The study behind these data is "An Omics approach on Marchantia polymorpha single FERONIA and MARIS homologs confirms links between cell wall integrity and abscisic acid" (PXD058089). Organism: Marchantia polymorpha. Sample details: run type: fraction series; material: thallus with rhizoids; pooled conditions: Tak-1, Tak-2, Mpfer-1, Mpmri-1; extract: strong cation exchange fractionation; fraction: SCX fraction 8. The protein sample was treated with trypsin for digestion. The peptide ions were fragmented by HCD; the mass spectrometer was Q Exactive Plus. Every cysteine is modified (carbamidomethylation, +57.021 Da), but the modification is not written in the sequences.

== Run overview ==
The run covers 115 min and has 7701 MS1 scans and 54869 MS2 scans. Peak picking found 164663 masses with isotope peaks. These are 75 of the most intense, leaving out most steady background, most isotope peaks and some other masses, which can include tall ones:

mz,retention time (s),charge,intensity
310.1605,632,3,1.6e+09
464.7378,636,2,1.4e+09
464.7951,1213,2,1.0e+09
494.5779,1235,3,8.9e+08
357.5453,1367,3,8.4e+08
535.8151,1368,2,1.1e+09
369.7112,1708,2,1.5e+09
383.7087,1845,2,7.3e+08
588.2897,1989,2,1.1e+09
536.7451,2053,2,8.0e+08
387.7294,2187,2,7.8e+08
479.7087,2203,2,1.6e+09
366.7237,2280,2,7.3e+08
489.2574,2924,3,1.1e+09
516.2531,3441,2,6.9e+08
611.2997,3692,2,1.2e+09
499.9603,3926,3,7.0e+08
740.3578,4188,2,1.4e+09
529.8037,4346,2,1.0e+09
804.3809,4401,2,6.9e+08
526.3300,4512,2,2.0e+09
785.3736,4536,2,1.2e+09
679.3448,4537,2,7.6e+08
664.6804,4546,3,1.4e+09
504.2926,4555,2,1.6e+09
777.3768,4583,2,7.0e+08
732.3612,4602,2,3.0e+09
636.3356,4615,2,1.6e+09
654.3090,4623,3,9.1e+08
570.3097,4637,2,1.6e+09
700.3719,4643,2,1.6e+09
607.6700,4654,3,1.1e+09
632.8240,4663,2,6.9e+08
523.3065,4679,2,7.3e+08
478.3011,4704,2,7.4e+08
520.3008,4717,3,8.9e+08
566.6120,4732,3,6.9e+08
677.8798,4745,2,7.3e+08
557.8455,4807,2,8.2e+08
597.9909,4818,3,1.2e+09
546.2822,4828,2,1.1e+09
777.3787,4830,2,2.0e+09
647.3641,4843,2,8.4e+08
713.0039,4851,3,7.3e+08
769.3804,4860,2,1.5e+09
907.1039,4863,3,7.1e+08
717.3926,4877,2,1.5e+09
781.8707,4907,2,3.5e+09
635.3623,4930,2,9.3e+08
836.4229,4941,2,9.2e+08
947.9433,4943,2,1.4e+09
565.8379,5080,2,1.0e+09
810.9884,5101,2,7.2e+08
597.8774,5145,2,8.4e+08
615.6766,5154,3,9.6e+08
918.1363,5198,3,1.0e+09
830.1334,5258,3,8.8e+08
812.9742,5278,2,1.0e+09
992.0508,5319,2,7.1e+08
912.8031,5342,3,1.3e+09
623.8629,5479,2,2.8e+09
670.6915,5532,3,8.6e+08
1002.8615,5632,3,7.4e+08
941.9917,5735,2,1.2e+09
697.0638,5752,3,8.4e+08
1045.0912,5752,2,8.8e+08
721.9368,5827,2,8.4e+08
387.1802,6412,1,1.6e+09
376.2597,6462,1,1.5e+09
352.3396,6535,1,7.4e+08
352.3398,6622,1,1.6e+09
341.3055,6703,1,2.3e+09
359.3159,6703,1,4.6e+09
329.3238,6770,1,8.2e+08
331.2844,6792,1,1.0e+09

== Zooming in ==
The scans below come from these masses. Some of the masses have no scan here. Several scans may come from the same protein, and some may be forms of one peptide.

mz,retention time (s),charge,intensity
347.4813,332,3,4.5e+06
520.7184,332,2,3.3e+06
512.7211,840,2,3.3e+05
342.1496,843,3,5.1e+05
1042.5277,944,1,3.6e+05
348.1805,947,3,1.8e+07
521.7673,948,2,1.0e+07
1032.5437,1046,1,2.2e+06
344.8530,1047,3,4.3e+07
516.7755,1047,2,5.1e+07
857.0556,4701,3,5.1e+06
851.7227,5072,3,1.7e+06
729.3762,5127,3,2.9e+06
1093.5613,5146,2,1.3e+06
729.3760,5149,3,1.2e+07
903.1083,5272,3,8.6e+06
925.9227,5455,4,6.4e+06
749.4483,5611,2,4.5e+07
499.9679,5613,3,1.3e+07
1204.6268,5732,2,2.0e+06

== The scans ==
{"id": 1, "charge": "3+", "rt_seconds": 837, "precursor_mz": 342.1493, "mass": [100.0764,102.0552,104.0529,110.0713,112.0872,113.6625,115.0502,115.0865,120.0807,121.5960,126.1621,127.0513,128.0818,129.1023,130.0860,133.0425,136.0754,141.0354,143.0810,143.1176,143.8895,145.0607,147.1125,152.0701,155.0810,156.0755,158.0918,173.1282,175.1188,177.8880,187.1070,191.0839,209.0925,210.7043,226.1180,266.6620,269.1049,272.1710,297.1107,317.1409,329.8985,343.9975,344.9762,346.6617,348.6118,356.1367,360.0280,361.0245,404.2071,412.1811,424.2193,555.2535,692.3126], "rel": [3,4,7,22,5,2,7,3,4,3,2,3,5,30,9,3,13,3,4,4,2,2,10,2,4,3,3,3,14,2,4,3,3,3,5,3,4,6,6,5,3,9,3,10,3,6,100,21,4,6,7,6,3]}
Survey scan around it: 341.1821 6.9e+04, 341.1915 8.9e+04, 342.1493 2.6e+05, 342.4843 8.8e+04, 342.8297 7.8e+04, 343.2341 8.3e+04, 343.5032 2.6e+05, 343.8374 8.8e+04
Matched peaks:
y1-H2O: 129.1023
imm. H: 110.0713
imm. Y: 136.0754
y1: 147.1125
y5++: 346.6617
y1-NH3: 130.0860
imm. M: 104.0529
b2: 115.0502
y3: 424.2193
y4: 555.2535
y6++: 412.1811
internal SMH: 356.1367
y5: 692.3126
Top hit: GGSMHMYNK (almost certain, 99%)

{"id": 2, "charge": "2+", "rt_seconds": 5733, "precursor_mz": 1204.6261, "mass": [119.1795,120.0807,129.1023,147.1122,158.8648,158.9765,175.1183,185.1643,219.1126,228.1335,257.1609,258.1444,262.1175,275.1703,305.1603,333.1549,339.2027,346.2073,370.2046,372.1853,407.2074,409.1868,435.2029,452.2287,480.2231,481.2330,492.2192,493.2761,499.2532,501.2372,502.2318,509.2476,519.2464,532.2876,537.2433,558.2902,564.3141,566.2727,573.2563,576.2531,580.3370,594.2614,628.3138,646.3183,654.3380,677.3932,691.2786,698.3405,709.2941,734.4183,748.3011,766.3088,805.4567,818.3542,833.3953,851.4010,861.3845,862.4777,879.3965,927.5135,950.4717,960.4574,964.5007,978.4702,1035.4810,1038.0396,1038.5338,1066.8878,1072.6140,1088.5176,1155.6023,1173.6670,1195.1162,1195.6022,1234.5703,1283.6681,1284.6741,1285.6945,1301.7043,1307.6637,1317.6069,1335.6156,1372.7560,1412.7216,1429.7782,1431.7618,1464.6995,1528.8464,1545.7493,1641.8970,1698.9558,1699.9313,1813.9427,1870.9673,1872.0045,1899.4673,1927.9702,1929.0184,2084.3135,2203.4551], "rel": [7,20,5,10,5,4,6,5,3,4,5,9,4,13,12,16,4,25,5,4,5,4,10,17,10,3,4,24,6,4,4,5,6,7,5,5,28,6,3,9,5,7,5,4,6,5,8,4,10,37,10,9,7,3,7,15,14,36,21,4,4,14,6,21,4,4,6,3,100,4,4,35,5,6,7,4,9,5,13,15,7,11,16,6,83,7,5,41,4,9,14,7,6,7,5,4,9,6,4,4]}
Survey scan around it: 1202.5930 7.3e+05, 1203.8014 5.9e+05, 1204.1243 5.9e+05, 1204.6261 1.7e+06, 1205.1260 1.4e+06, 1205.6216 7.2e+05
Matched peaks:
y11: 1072.6140
y15: 1429.7782
y16: 1528.8464
y7: 734.4183
y9: 862.4777
y12: 1173.6670
y5: 564.3141
y3: 346.2073
y4: 493.2761
b10: 879.3965
b11: 978.4702
imm. F: 120.0807
a5: 452.2287
b4: 333.1549
y14: 1372.7560
a10: 851.4010
b10-H2O: 861.3845
b11-H2O: 960.4574
y18: 1698.9558
y2: 275.1703
y13: 1301.7043
a4: 305.1603
b15: 1335.6156
b9-H2O: 748.3011
b5: 480.2231
y1: 147.1122
b8: 709.2941
y13-NH3: 1284.6741
b9: 766.3088
y2-NH3: 258.1444
b7-H2O: 576.2531
b8-H2O: 691.2786
b14: 1234.5703
b15-H2O: 1317.6069
y8: 805.4567
y20: 1870.9673
b7: 594.2614
a7: 566.2727
p-NH3++: 1195.6022
y22++ M+1: 1038.5338
y21++: 964.5007
b6: 537.2433
a6: 509.2476
y2-H2O: 257.1609
y6: 677.3932
y1-H2O: 129.1023
p-H2O++: 1195.1162
b17: 1545.7493
internal GGF: 262.1175
internal PLGA: 339.2027
b12: 1035.4810
internal GGFF: 409.1868
a11: 950.4717
internal VGA: 228.1335
y22++: 1038.0396
b13-H2O: 1088.5176
internal AF: 219.1126
Top hit: AGGFFGGN[Deamidated]GIVGAQTPLGAGLAFAQK picked at isotope +1 (highly likely, 90%)

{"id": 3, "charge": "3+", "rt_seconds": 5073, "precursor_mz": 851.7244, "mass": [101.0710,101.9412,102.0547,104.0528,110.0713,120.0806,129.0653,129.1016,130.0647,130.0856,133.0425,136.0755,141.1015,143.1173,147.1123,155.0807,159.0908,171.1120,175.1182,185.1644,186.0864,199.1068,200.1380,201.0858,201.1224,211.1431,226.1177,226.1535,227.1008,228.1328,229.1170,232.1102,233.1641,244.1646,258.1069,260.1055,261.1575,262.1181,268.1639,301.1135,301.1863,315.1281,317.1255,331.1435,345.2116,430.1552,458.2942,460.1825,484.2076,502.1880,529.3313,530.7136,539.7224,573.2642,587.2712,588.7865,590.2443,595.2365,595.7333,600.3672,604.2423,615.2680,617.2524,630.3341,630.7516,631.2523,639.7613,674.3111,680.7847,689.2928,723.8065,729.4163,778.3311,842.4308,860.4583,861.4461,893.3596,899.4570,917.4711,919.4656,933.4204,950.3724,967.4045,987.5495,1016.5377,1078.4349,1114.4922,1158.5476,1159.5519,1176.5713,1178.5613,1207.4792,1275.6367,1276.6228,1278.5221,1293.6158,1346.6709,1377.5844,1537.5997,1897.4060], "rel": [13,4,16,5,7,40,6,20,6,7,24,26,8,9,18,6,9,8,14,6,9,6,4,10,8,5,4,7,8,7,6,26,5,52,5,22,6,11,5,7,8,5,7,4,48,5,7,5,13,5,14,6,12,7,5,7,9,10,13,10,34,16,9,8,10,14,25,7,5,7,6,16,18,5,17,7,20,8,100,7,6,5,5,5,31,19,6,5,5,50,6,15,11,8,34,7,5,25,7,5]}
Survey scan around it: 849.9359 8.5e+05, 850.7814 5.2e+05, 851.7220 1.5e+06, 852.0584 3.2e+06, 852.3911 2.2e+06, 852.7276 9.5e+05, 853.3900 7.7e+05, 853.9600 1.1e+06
Matched peaks:
y9: 917.4711
y2: 244.1646
y11: 1176.5713
y3: 345.2116
imm. F: 120.0806
b10++: 604.2423
b11: 1278.5221
y10: 1016.5377
imm. Y: 136.0755
internal VC-CO: 232.1102
b12: 1377.5844
b11++: 639.7613
imm. C(cam): 133.0425
internal VC: 260.1055
b7: 893.3596
y1-H2O: 129.1016
b9: 1078.4349
y1: 147.1123
b6: 778.3311
y8: 860.4583
b5: 615.2680
imm. E: 102.0547
y7: 729.4163
b10: 1207.4792
y5: 529.3313
b11-NH3++: 631.2523
b10-NH3++: 595.7333
imm. Q: 101.0710
b9++: 539.7224
y12: 1275.6367
b11-H2O++: 630.7516
internal EA: 201.0858
y6: 600.3672
b10-H2O++: 595.2365
internal GQ: 186.0864
internal AV-CO: 143.1173
y9-H2O: 899.4570
internal AV: 171.1120
y2-H2O: 226.1535
imm. H: 110.0713
y1-NH3: 130.0856
b12++: 689.2928
y4: 458.2942
y11++: 588.7865
b13: 1537.5997
internal DGQ: 301.1135
internal CVG: 317.1255
internal TP: 199.1068
b9-H2O++: 530.7136
y11-NH3: 1159.5519
b8: 950.3724
internal EAVC: 460.1825
a5: 587.2712
imm. M: 104.0528
internal QE: 258.1069
b12-NH3++: 680.7847
internal DGQE: 430.1552
internal GQE: 315.1281
b4: 502.1880
y13: 1346.6709
internal AVC: 331.1435
Top hit: GFCHLYDGQEAVCVGMEAALTPK (almost certain, 99%)

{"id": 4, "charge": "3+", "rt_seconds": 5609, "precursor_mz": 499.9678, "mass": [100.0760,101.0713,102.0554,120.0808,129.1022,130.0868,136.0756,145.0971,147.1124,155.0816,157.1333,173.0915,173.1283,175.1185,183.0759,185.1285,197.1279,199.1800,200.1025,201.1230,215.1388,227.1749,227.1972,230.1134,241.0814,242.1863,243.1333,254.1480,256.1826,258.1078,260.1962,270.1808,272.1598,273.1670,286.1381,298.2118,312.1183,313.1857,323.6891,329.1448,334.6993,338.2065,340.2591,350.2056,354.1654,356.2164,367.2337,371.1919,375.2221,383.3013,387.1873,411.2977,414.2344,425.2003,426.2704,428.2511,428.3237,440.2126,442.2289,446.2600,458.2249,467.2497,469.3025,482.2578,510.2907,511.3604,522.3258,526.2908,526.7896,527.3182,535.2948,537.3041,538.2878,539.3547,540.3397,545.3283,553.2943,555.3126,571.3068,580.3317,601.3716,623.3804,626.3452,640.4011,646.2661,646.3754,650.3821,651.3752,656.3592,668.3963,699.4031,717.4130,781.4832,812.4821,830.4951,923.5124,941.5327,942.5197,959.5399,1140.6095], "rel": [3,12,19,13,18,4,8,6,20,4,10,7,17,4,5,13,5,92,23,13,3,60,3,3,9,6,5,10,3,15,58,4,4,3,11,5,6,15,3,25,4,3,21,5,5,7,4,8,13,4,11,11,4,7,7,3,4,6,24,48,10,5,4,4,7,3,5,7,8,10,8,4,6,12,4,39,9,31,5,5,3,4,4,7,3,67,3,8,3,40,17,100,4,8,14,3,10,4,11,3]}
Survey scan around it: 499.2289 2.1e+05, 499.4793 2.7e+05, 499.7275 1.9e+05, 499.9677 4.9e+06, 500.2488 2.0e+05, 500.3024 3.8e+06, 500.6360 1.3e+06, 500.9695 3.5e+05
Matched peaks:
y7: 717.4130
a2: 199.1800
y6: 646.3754
b2: 227.1749
y2: 260.1962
y4: 446.2600
b6: 668.3963
y5: 545.3283
internal AQE: 329.1448
internal IAQE: 442.2289
internal AQ: 200.1025
b3: 340.2591
y1: 147.1124
imm. E: 102.0554
y1-H2O: 129.1022
internal TV-CO: 173.1283
y7-H2O: 699.4031
internal QE: 258.1078
internal IAQ: 313.1857
y8: 830.4951
internal TV: 201.1230
y3: 375.2221
internal IA: 185.1285
imm. Q: 101.0713
b5: 539.3547
internal VAD: 286.1381
internal TVAD: 387.1873
b4: 411.2977
y9: 959.5399
internal IA-CO: 157.1333
internal ATV-H2O: 254.1480
y5-H2O: 527.3182
y9-H2O: 941.5327
b6-NH3: 651.3752
y8-H2O: 812.4821
internal QEI: 371.1919
y10-H2O++: 535.2948
internal LIAQ: 426.2704
a6: 640.4011
internal AT: 173.0915
internal AT-CO: 145.0971
y2-H2O: 242.1863
internal LIA: 298.2118
y11-NH3++: 571.3068
y7-H2O++: 350.2056
internal EI: 243.1333
b5-NH3: 522.3258
y1-NH3: 130.0868
internal AT-H2O: 155.0816
b7: 781.4832
y9-NH3: 942.5197
internal ATV: 272.1598
a4: 383.3013
a5: 511.3604
internal EI-CO: 215.1388
b6-H2O: 650.3821
y4-H2O: 428.2511
y5++: 273.1670
internal QE-CO: 230.1134
y6++: 323.6891
Top hit: LLIAQEIATVADLK (almost certain, 99%)

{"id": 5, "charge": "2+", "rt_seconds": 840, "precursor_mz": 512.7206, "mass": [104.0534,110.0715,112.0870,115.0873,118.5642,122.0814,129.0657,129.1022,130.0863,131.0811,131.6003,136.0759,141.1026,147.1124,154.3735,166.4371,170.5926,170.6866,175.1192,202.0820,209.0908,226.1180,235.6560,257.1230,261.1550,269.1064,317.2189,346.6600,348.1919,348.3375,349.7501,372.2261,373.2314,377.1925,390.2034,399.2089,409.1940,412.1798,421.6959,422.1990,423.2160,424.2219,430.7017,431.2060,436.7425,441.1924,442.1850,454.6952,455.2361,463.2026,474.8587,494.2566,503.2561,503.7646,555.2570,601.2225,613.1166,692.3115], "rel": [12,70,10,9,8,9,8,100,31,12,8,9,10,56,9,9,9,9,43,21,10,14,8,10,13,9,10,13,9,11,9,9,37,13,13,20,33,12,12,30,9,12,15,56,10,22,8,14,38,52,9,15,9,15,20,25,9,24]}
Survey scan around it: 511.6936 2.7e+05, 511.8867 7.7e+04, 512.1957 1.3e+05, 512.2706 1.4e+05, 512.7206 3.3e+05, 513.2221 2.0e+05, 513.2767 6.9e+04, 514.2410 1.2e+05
The same neutral mass as scan 1, at another charge and at about the same time. Recurring here: scan 1's y1, y3, y4, y5, y5++ and y6++.
Matched peaks:
y1-H2O: 129.1022
imm. H: 110.0715
y1: 147.1124
y1-NH3: 130.0863
b6: 601.2225
y5: 692.3115
b3: 202.0820
y4: 555.2570
y5++: 346.6600
y2: 261.1550
y3: 424.2219
y6++: 412.1798
imm. M: 104.0534
imm. Y: 136.0759
Top hit: GGSMHMYNK (almost certain, 99%)

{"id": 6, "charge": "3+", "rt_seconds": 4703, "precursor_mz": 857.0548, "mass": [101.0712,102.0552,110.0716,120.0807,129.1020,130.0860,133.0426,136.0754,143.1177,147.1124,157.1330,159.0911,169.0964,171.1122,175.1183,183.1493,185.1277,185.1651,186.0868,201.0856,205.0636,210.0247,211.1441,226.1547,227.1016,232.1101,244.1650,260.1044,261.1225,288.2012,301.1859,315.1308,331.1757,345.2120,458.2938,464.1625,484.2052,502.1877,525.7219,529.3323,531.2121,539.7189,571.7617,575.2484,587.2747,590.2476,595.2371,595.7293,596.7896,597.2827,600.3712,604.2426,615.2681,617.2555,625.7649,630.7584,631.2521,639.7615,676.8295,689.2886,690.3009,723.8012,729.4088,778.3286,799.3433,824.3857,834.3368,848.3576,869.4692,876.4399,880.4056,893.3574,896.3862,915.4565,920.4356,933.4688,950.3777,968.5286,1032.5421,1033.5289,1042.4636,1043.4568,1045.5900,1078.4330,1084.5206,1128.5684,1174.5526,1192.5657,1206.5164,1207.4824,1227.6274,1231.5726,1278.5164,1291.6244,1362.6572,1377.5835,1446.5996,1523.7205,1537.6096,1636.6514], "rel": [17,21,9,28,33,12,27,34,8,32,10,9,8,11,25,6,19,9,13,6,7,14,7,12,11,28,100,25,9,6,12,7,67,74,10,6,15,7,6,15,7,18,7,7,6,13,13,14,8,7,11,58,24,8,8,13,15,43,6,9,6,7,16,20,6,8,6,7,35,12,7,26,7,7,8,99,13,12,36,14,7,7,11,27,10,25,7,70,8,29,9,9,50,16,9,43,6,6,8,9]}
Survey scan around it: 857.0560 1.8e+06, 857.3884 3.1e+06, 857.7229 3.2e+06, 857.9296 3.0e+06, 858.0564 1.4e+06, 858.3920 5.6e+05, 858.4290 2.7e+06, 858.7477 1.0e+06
Relative to scan 3, this peptide measures about 15.99 Da heavier. Shared peaks include scan 3's b13, y1, y2, y3, y4, y5, y6 and y7. Shifted by that mass, divided by the ion's charge: scan 3's y8 to 876.4399, y9 to 933.4688, y10 to 1032.5421, y11 to 1192.5657, y11++ to 596.7896.
Matched peaks:
y2: 244.1650
y9: 933.4688
y3: 345.2120
y11: 1192.5657
b10++: 604.2426
b11: 1278.5164
b11++: 639.7615
b12: 1377.5835
y10: 1032.5421
y9-CH4SO: 869.4692
imm. Y: 136.0754
y1-H2O: 129.1020
y1: 147.1124
b10: 1207.4824
internal VC-CO: 232.1101
imm. F: 120.0807
b9: 1078.4330
imm. C(cam): 133.0426
b7: 893.3574
y11-CH4SO: 1128.5684
internal VC: 260.1044
b5: 615.2681
imm. E: 102.0552
b6: 778.3286
internal AL: 185.1277
b9++: 539.7189
imm. Q: 101.0712
y12: 1291.6244
y7: 729.4088
y5: 529.3323
b11-NH3++: 631.2521
b10-NH3++: 595.7293
b8: 950.3777
b11-H2O++: 630.7584
internal GQ: 186.0868
b10-H2O++: 595.2371
y2-H2O: 226.1547
y8: 876.4399
y1-NH3: 130.0860
y6: 600.3712
internal AV: 171.1122
internal AL-CO: 157.1330
y4: 458.2938
b12++: 689.2886
y13: 1362.6572
imm. H: 110.0716
y12-CH4SO: 1227.6274
internal AV-CO: 143.1177
y11++: 596.7896
b13: 1537.6096
internal GM[Oxidation]: 205.0636
b4: 502.1877
y9-H2O: 915.4565
internal GQE: 315.1308
y11-H2O: 1174.5526
b9-NH3++: 531.2121
internal EA: 201.0856
internal CVGM[Oxidation]: 464.1625
a5: 587.2747
Top hit: GFCHLYDGQEAVCVGM[Oxidation]EAALTPK (almost certain, 99%)

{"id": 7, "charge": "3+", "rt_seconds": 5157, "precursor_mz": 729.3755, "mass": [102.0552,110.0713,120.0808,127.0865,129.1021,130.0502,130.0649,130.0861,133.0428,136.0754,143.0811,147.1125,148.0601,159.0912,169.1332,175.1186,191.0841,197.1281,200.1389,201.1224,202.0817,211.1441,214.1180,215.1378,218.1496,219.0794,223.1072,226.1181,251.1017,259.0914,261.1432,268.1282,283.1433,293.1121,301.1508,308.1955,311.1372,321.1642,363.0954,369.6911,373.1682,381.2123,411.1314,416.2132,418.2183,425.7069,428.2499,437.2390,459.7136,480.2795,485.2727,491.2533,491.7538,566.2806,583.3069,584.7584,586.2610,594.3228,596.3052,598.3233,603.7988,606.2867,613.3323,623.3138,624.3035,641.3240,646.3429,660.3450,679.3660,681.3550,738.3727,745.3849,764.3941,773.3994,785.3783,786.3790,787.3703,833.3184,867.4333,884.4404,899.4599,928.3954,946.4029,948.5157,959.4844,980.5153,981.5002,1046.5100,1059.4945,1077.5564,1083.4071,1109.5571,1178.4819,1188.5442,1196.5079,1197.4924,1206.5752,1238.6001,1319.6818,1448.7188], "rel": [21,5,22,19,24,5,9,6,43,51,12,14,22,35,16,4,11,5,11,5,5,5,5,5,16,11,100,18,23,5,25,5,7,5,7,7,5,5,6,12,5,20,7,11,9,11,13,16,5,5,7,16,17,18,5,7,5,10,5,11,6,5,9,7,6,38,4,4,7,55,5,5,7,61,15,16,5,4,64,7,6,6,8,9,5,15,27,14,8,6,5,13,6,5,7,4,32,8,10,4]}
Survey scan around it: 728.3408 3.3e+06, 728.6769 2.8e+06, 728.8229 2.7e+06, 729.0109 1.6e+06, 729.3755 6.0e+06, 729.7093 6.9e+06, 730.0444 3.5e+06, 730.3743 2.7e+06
Matched peaks:
y7: 867.4333
y13++: 773.3994
y6: 681.3550
imm. Y: 136.0754
b6: 641.3240
imm. W: 159.0912
y1-H2O: 129.1021
imm. E: 102.0552
y3: 381.2123
internal PPLEE: 566.2806
internal PQ: 226.1181
y2: 218.1496
internal PPLE: 437.2390
y8: 980.5153
y1: 147.1125
y9: 1109.5571
b7++: 369.6911
y7-NH3++: 425.7069
b4: 416.2132
b2: 200.1389
y5: 594.3228
b12: 1319.6818
b8++: 418.2183
b9: 948.5157
y10: 1238.6001
b6-H2O: 623.3138
internal PPLEEL: 679.3660
y13-H2O++: 764.3941
internal SNV: 301.1508
internal PPL: 308.1955
b6-NH3: 624.3035
b11++: 603.7988
b10: 1077.5564
y1-NH3: 130.0861
b7: 738.3727
y2-NH3: 201.1224
internal PL: 211.1441
y4: 480.2795
b6++: 321.1642
internal EE: 259.0914
internal NV: 214.1180
internal SN: 202.0817
b12++: 660.3450
Top hit: AKESPQPPLEELWSNVYAK (almost certain, 99%)
Probable co-eluting peptide: SMATWSVFYEPVGDQGPPSK (3+, m/z 728.34): b2 219.0794, y4 428.2499, y5 485.2727, y6 613.3323, y8 785.3783, y9 884.4404, y10 981.5002

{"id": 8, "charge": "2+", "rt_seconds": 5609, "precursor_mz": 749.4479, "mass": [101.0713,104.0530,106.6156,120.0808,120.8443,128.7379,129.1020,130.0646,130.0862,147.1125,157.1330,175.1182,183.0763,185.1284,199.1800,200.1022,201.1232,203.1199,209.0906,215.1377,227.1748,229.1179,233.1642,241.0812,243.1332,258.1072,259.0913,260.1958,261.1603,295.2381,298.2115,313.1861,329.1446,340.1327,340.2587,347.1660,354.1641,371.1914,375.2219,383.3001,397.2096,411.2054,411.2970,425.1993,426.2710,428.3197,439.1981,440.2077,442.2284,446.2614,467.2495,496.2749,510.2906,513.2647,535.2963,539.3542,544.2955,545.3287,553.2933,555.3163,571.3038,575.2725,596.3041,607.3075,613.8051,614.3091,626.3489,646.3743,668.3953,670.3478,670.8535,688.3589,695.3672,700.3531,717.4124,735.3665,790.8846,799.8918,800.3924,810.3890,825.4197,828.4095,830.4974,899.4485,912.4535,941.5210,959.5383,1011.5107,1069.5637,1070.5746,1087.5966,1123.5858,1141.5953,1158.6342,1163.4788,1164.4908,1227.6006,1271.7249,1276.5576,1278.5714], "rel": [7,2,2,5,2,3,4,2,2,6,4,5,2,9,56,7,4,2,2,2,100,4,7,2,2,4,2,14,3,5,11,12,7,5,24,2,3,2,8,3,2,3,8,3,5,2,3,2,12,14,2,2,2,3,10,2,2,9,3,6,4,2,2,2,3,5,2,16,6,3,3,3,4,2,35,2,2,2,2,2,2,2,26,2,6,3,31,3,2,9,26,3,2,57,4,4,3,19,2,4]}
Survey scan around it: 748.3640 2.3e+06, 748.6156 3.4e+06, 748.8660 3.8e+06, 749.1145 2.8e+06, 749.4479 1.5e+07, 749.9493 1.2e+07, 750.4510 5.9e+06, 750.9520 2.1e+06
The same neutral mass as scan 4, in a different charge state and at about the same time. Shared peaks include scan 4's y2, y3, y4, y5, y6, y7, y8 and y9.
Matched peaks:
b2: 227.1748
y11: 1158.6342
a2: 199.1800
y7: 717.4124
y9: 959.5383
y10: 1087.5966
y8: 830.4974
b3: 340.2587
y12: 1271.7249
y6: 646.3743
y2: 260.1958
y4: 446.2614
internal IAQ: 313.1861
internal IAQE: 442.2284
internal LIA: 298.2115
y10-H2O++: 535.2963
internal IA: 185.1284
y10-NH3: 1070.5746
y5: 545.3287
b4: 411.2970
y3: 375.2219
internal AQ: 200.1022
imm. Q: 101.0713
internal AQE: 329.1446
b6: 668.3953
y1: 147.1125
internal LIAQ: 426.2710
internal IA-CO: 157.1330
y1-H2O: 129.1020
y11-NH3++: 571.3038
internal QE: 258.1072
internal TV: 201.1232
internal DL: 229.1179
y9-H2O: 941.5210
a4: 383.3001
internal QEI: 371.1914
internal EI: 243.1332
b5: 539.3542
y1-NH3: 130.0862
internal EI-CO: 215.1377
Top hit: LLIAQEIATVADLK (almost certain, 99%)

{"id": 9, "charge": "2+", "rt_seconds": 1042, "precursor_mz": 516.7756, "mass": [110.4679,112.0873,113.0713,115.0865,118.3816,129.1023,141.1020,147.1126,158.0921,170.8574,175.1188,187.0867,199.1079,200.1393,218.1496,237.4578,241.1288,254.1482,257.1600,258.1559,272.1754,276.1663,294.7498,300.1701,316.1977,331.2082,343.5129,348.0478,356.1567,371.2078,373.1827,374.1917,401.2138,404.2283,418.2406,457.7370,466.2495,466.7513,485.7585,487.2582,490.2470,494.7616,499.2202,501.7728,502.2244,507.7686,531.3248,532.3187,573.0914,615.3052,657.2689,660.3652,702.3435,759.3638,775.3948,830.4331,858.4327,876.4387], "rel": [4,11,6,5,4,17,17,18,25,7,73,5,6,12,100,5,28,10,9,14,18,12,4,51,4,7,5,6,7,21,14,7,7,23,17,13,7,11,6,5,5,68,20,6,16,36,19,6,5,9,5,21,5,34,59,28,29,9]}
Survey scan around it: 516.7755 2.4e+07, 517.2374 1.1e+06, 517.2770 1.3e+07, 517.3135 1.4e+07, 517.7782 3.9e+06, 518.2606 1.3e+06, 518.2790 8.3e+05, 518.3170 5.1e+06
Matched peaks:
y1: 175.1188
y7: 775.3948
p-H2O++: 507.7686
b7: 759.3638
b8: 858.4327
b2-NH3: 241.1288
a8: 830.4331
y1-NH3: 158.0921
y6: 660.3652
y5: 531.3248
y4: 418.2406
b4: 502.2244
b3: 373.1827
b2: 258.1559
y8-NH3++: 457.7370
imm. R-NH3: 112.0873
b5: 615.3052
y2-NH3: 257.1600
b3-NH3: 356.1567
y4-NH3: 401.2138
y3: 331.2082
y8++: 466.2495
b6: 702.3435
Top hit: TRDEISGVR (almost certain, 99%)

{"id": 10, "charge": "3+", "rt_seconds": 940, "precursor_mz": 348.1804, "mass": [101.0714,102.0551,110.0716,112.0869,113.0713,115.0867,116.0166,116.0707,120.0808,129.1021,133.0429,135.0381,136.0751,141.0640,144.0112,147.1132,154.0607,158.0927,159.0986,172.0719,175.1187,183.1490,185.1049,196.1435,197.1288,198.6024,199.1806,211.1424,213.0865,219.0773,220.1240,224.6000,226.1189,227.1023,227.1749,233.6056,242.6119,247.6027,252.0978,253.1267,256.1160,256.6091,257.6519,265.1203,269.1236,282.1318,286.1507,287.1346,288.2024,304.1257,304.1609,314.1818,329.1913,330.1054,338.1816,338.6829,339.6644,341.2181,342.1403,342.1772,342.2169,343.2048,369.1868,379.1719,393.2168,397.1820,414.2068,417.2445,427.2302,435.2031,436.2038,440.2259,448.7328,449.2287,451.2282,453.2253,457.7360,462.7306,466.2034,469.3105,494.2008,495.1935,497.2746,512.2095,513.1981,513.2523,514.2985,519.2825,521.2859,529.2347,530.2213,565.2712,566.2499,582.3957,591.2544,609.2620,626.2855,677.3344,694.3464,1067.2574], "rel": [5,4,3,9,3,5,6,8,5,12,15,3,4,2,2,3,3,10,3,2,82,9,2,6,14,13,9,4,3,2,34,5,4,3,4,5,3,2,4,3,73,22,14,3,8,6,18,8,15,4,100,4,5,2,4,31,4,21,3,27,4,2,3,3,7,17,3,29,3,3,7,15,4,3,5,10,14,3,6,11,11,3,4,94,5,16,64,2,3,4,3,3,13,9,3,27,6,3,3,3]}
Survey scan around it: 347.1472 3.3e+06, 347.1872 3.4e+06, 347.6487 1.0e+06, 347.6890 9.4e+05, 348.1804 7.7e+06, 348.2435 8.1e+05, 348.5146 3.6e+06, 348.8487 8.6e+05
Matched peaks:
y2: 304.1609
b4-NH3: 512.2095
y1: 175.1187
b4-H2O++: 256.1160
y4: 514.2985
y3: 417.2445
p-H2O+++: 342.1772
b5-NH3: 609.2620
b4-NH3++: 256.6091
y2-H2O: 286.1507
b3-NH3: 397.1820
y4++: 257.6519
y7++: 457.7360
b3-H2O++: 198.6024
y1-NH3: 158.0927
imm. R-NH3: 112.0869
internal PI-CO: 183.1490
y2-NH3: 287.1346
y6++: 393.2168
b5: 626.2855
a1: 101.0714
internal PI: 211.1424
b4: 529.2347
y4-NH3: 497.2746
imm. E: 102.0551
y7-H2O++: 448.7328
b4++: 265.1203
y7-NH3++: 449.2287
b3: 414.2068
internal DP: 213.0865
internal RDP: 369.1868
Top hit: QERDPIER (almost certain, 99%)

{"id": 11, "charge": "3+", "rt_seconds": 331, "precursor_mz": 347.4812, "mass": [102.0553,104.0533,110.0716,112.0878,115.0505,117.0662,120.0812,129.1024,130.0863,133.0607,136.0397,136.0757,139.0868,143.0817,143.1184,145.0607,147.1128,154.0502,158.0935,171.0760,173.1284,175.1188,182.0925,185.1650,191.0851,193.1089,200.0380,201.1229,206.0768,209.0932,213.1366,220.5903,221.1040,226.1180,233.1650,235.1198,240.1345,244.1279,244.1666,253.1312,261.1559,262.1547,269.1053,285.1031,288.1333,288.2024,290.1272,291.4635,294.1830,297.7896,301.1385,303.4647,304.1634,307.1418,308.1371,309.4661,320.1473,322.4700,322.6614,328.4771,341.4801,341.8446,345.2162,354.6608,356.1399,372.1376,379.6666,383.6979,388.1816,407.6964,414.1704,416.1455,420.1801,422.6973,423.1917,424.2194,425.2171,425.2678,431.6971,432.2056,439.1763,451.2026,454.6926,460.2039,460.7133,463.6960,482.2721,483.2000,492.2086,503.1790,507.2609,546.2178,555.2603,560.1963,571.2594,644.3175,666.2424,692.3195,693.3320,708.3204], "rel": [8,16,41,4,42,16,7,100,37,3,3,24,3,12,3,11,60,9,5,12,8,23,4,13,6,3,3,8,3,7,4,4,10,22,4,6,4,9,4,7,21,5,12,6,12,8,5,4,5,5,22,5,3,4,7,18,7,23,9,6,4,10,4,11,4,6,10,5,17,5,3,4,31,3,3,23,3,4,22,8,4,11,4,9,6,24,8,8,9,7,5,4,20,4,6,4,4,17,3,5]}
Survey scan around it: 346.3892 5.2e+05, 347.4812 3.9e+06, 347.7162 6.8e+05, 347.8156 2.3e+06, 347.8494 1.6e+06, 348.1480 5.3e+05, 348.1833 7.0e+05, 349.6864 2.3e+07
Compared with scan 5, the neutral mass is about 16.00 Da heavier. Shared peaks include that scan's y1, y2 and y3. Moved by the same mass, divided by the ion's charge: scan 5's y4 to 571.2594, y5 to 708.3204, y5++ to 354.6608, y6++ to 420.1801.
Matched peaks:
y1-H2O: 129.1024
y1: 147.1128
b2: 115.0505
imm. H: 110.0716
y1-NH3: 130.0863
y6++: 420.1801
y7++: 463.6960
imm. Y: 136.0757
y3: 424.2194
y7-CH4SO++: 431.6971
y2: 261.1559
y7+++: 309.4661
y6-CH4SO++: 388.1816
imm. M: 104.0533
y5++: 354.6608
y2-NH3: 244.1279
y5-CH4SO++: 322.6614
y8++: 492.2086
y8-H2O++: 483.2000
y8+++: 328.4771
y4: 571.2594
y5: 708.3204
y5-CH4SO: 644.3175
y7-H2O++: 454.6926
internal MHM[Oxidation]: 416.1455
p-H2O+++: 341.4801
internal SMH: 356.1399
Top hit: GGSMHM[Oxidation]YNK (about even, 50%); GGSM[Oxidation]HMYNK (about even, 45%)
Same sequence; the site is what is uncertain.

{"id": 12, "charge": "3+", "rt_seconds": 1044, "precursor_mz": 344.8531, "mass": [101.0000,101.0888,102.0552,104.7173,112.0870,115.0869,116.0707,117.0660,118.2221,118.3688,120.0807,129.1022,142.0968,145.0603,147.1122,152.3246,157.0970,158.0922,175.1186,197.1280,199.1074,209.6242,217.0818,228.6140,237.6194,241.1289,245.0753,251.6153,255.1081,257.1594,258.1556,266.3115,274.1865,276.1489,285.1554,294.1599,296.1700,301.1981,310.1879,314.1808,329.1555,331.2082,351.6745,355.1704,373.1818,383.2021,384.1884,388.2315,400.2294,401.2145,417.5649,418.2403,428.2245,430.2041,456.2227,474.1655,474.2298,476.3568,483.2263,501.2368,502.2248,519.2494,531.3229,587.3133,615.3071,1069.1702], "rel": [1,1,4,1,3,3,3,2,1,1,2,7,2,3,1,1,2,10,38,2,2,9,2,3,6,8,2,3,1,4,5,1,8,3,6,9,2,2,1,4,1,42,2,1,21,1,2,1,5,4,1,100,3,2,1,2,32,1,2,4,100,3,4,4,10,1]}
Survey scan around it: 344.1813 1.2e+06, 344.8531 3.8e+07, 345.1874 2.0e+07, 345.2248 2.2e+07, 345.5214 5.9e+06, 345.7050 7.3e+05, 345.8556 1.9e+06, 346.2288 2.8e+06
Same neutral mass as scan 9, in a different charge state and at about the same time. Shared peaks include scan 9's b2, b3, b4, b5, y1, y3, y4 and y5.
Matched peaks:
b4: 502.2248
y4: 418.2403
y3: 331.2082
y1: 175.1186
a4: 474.2298
b3: 373.1818
b5: 615.3071
y1-NH3: 158.0922
y4++: 209.6242
y2: 274.1865
b2-NH3: 241.1289
internal GV-CO: 129.1022
b2: 258.1556
y4-H2O: 400.2294
y4-NH3: 401.2145
a5: 587.3133
imm. E: 102.0552
y2-NH3: 257.1594
y3-NH3: 314.1808
y5: 531.3229
imm. R-NH3: 112.0870
internal SG: 145.0603
b4++: 251.6153
internal DE-CO: 217.0818
internal GV: 157.0970
internal SG-CO: 117.0660
internal DE: 245.0753
b6++: 351.6745
b3-H2O: 355.1704
Top hit: TRDEISGVR (almost certain, 99%)

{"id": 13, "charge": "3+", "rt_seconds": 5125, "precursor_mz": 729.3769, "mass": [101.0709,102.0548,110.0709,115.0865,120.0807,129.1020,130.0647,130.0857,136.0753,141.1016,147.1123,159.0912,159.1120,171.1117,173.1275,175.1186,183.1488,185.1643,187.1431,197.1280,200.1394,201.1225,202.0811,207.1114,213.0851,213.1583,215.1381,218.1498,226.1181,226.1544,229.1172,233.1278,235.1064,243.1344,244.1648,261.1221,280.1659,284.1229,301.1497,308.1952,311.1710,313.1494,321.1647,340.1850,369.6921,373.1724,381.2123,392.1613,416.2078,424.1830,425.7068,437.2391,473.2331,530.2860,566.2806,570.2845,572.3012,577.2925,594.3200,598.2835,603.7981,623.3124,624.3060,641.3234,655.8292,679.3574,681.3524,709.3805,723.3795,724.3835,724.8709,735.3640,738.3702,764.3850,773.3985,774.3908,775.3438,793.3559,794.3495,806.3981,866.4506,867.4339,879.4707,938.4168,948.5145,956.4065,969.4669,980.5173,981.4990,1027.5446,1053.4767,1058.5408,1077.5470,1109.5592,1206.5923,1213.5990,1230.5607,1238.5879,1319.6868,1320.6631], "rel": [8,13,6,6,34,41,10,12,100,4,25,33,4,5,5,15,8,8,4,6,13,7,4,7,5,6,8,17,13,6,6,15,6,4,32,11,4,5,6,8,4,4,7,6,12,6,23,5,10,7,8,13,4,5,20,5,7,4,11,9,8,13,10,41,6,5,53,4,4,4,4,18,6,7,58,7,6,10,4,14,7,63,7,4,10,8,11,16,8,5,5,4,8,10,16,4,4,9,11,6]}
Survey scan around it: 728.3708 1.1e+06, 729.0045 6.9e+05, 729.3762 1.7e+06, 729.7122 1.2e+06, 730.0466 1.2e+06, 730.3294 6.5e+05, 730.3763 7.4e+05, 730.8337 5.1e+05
Same precursor as scan 7. The peaks in common include scan 7's y3, y5, y6, y7, y8, y9, y10 and y13++.
Matched peaks:
imm. Y: 136.0753
y7: 867.4339
y13++: 773.3985
y6: 681.3524
y1-H2O: 129.1020
b6: 641.3234
imm. W: 159.0912
y1: 147.1123
y3: 381.2123
internal PPLEE: 566.2806
y2: 218.1498
y8: 980.5173
b11: 1206.5923
internal PQ: 226.1181
b2: 200.1394
imm. E: 102.0548
internal PPLE: 437.2391
b6-H2O: 623.3124
b7++: 369.6921
y1-NH3: 130.0857
y5: 594.3200
b12: 1319.6868
b6-NH3: 624.3060
y9: 1109.5592
b9: 948.5145
b4: 416.2078
y10: 1238.5879
y7-NH3++: 425.7068
internal PPL: 308.1952
internal LE-CO: 215.1381
b11++: 603.7981
b10: 1077.5470
imm. Q: 101.0709
b6++: 321.1647
y13-H2O++: 764.3850
internal YA-CO: 207.1114
y2-NH3: 201.1225
internal YA: 235.1064
internal PLE: 340.1850
b7: 738.3702
internal SNV: 301.1497
b10-H2O++: 530.2860
y12++: 724.8709
internal SN: 202.0811
b3-H2O: 311.1710
internal LE: 243.1344
p-H2O+++: 723.3795
internal SPQ: 313.1494
y5-NH3: 577.2925
Top hit: AKESPQPPLEELWSNVYAK (almost certain, 99%)

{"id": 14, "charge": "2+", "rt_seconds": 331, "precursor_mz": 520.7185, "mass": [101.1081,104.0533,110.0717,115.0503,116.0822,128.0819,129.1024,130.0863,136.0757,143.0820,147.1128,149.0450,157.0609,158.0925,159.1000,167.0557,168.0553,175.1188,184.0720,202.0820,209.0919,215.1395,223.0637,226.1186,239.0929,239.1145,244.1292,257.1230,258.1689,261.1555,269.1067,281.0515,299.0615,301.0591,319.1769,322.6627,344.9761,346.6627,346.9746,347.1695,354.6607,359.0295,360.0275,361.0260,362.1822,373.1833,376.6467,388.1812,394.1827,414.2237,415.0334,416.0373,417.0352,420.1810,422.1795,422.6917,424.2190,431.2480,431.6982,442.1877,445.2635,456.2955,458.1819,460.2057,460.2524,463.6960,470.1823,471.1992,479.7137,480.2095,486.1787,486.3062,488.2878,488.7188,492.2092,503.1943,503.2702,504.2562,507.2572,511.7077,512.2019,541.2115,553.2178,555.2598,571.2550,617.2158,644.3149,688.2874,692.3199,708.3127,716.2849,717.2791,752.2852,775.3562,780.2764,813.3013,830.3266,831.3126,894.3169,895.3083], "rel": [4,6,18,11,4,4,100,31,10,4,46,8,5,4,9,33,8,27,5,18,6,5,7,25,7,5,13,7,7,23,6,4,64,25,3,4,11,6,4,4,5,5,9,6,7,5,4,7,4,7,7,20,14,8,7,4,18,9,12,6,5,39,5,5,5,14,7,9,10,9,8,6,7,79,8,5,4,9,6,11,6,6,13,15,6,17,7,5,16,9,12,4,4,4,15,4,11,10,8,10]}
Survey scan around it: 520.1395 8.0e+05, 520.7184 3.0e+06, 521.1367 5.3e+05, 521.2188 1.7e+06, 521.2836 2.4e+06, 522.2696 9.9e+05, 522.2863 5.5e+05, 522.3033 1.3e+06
Compared with scan 5, this peptide measures about 16.00 Da heavier. Recurring here: that scan's b3, y1, y2, y3, y4, y5 and y5++. Shifted by that mass, divided by the ion's charge: scan 5's b6 to 617.2158, y6++ to 420.1810.
Matched peaks:
y1-H2O: 129.1024
p-CH4SO++: 488.7188
y1: 147.1128
y1-NH3: 130.0863
y2: 261.1555
y3: 424.2190
b3: 202.0820
imm. H: 110.0717
b6: 617.2158
y5: 692.3199
b7: 780.2764
y4: 555.2598
y7++: 463.6960
y2-NH3: 244.1292
b6-CH4SO: 553.2178
y7-CH4SO++: 431.6982
b7-CH4SO: 716.2849
p-H2O++: 511.7077
b8-CH4SO: 830.3266
b2: 115.0503
imm. Y: 136.0757
y6++: 420.1810
y8++: 492.2092
b8: 894.3169
b5: 486.1787
b5-CH4SO: 422.1795
y6-CH4SO++: 388.1812
imm. M: 104.0533
y5++: 346.6627
p-NH3++: 512.2019
b3-H2O: 184.0720
a5: 458.1819
y8-CH4SO++: 460.2057
a7: 752.2852
y6-CH4SO: 775.3562
imm. K: 101.1081
Top hit: GGSM[Oxidation]HMYNK (more likely than not, 80%); GGSMHM[Oxidation]YNK (less likely, 15%)
Same sequence; the site is what is uncertain.

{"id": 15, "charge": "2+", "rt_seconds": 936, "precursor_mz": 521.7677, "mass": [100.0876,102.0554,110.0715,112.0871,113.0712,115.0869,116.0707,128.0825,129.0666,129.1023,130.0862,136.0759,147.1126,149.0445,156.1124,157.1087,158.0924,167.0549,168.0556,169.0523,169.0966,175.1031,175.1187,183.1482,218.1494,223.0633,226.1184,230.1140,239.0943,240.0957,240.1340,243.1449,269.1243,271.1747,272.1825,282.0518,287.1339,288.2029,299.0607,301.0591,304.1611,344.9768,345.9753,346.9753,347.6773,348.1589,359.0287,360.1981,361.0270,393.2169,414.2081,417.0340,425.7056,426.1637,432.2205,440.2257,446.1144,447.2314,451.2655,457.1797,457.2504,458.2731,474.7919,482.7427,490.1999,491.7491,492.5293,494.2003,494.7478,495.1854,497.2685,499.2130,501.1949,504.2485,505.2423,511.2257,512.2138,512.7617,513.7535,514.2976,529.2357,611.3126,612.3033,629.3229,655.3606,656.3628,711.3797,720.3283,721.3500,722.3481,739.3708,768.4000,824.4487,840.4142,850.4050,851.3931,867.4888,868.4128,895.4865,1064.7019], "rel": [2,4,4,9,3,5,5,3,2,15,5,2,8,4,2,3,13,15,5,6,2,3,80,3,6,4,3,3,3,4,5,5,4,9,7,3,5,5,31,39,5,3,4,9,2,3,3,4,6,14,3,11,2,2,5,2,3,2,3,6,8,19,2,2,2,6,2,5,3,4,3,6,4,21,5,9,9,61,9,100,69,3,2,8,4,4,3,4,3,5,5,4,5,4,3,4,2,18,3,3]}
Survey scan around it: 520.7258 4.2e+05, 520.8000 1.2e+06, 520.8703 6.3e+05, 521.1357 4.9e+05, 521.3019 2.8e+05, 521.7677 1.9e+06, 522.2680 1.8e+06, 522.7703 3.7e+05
The same neutral mass as scan 10, at another charge and at about the same time. Shared peaks include that scan's b3, b4, y1, y2, y4 and y6++.
Matched peaks:
y4: 514.2976
y1: 175.1187
b4: 529.2357
p-H2O++: 512.7617
b7: 868.4128
y6++: 393.2169
y1-NH3: 158.0924
imm. R-NH3: 112.0871
b4-H2O: 511.2257
b4-NH3: 512.2138
y5: 629.3229
y2-NH3: 287.1339
b6: 739.3708
y2: 304.1611
b6-NH3: 722.3481
a7: 840.4142
y6-NH3: 768.4000
b7-NH3: 851.3931
b2-H2O: 240.0957
imm. E: 102.0554
b3: 414.2081
y1-H2O: 157.1087
y5-H2O: 611.3126
y4-NH3: 497.2685
a6: 711.3797
b7-H2O: 850.4050
a2: 230.1140
y5-NH3: 612.3033
b7-H2O++: 425.7056
Top hit: QERDPIER (almost certain, 99%)

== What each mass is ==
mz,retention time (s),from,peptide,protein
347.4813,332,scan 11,GGSMHM[Oxidation]YNK (site uncertain),Pyruvate dehydrogenase E1 component subunit alpha (A0A176VEE8)
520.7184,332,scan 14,GGSM[Oxidation]HMYNK (site uncertain),Pyruvate dehydrogenase E1 component subunit alpha (A0A176VEE8)
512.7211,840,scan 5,GGSMHMYNK,Pyruvate dehydrogenase E1 component subunit alpha (A0A176VEE8)
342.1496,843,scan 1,GGSMHMYNK,Pyruvate dehydrogenase E1 component subunit alpha (A0A176VEE8)
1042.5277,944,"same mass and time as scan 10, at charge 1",QERDPIER,Pyruvate dehydrogenase E1 component subunit alpha (A0A176VEE8)
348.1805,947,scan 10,QERDPIER,Pyruvate dehydrogenase E1 component subunit alpha (A0A176VEE8)
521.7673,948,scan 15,QERDPIER,Pyruvate dehydrogenase E1 component subunit alpha (A0A176VEE8)
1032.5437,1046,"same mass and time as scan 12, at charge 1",TRDEISGVR,Pyruvate dehydrogenase E1 component subunit alpha (A0A176VEE8)
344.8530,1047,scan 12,TRDEISGVR,Pyruvate dehydrogenase E1 component subunit alpha (A0A176VEE8)
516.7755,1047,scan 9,TRDEISGVR,Pyruvate dehydrogenase E1 component subunit alpha (A0A176VEE8)
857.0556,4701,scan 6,GFCHLYDGQEAVCVGM[Oxidation]EAALTPK,Pyruvate dehydrogenase E1 component subunit alpha (A0A176VEE8)
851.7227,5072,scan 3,GFCHLYDGQEAVCVGMEAALTPK,Pyruvate dehydrogenase E1 component subunit alpha (A0A176VEE8)
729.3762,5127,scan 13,AKESPQPPLEELWSNVYAK,Pyruvate dehydrogenase E1 component subunit alpha (A0A176VEE8)
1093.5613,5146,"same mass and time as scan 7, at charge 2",AKESPQPPLEELWSNVYAK,Pyruvate dehydrogenase E1 component subunit alpha (A0A176VEE8)
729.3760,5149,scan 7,AKESPQPPLEELWSNVYAK,Pyruvate dehydrogenase E1 component subunit alpha (A0A176VEE8)
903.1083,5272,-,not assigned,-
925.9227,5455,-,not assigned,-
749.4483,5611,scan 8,LLIAQEIATVADLK,Pyruvate dehydrogenase E1 component subunit alpha (A0A176VEE8)
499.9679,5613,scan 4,LLIAQEIATVADLK,Pyruvate dehydrogenase E1 component subunit alpha (A0A176VEE8)
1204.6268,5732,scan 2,AGGFFGGN[Deamidated]GIVGAQTPLGAGLAFAQK picked at isotope +1,Pyruvate dehydrogenase E1 component subunit alpha (A0A176VEE8)

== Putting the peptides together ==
- Scans 1, 2, 3, 4, 5, 6, 7, 8, 9, 10, 11, 12, 13, 14 and 15: 7 peptides of Pyruvate dehydrogenase E1 component subunit alpha (AXG93_2556s1140, A0A176VEE8). These scans cover residues 99-121, 160-194, 314-330, 334-347 and 364-382 of its 428 residues.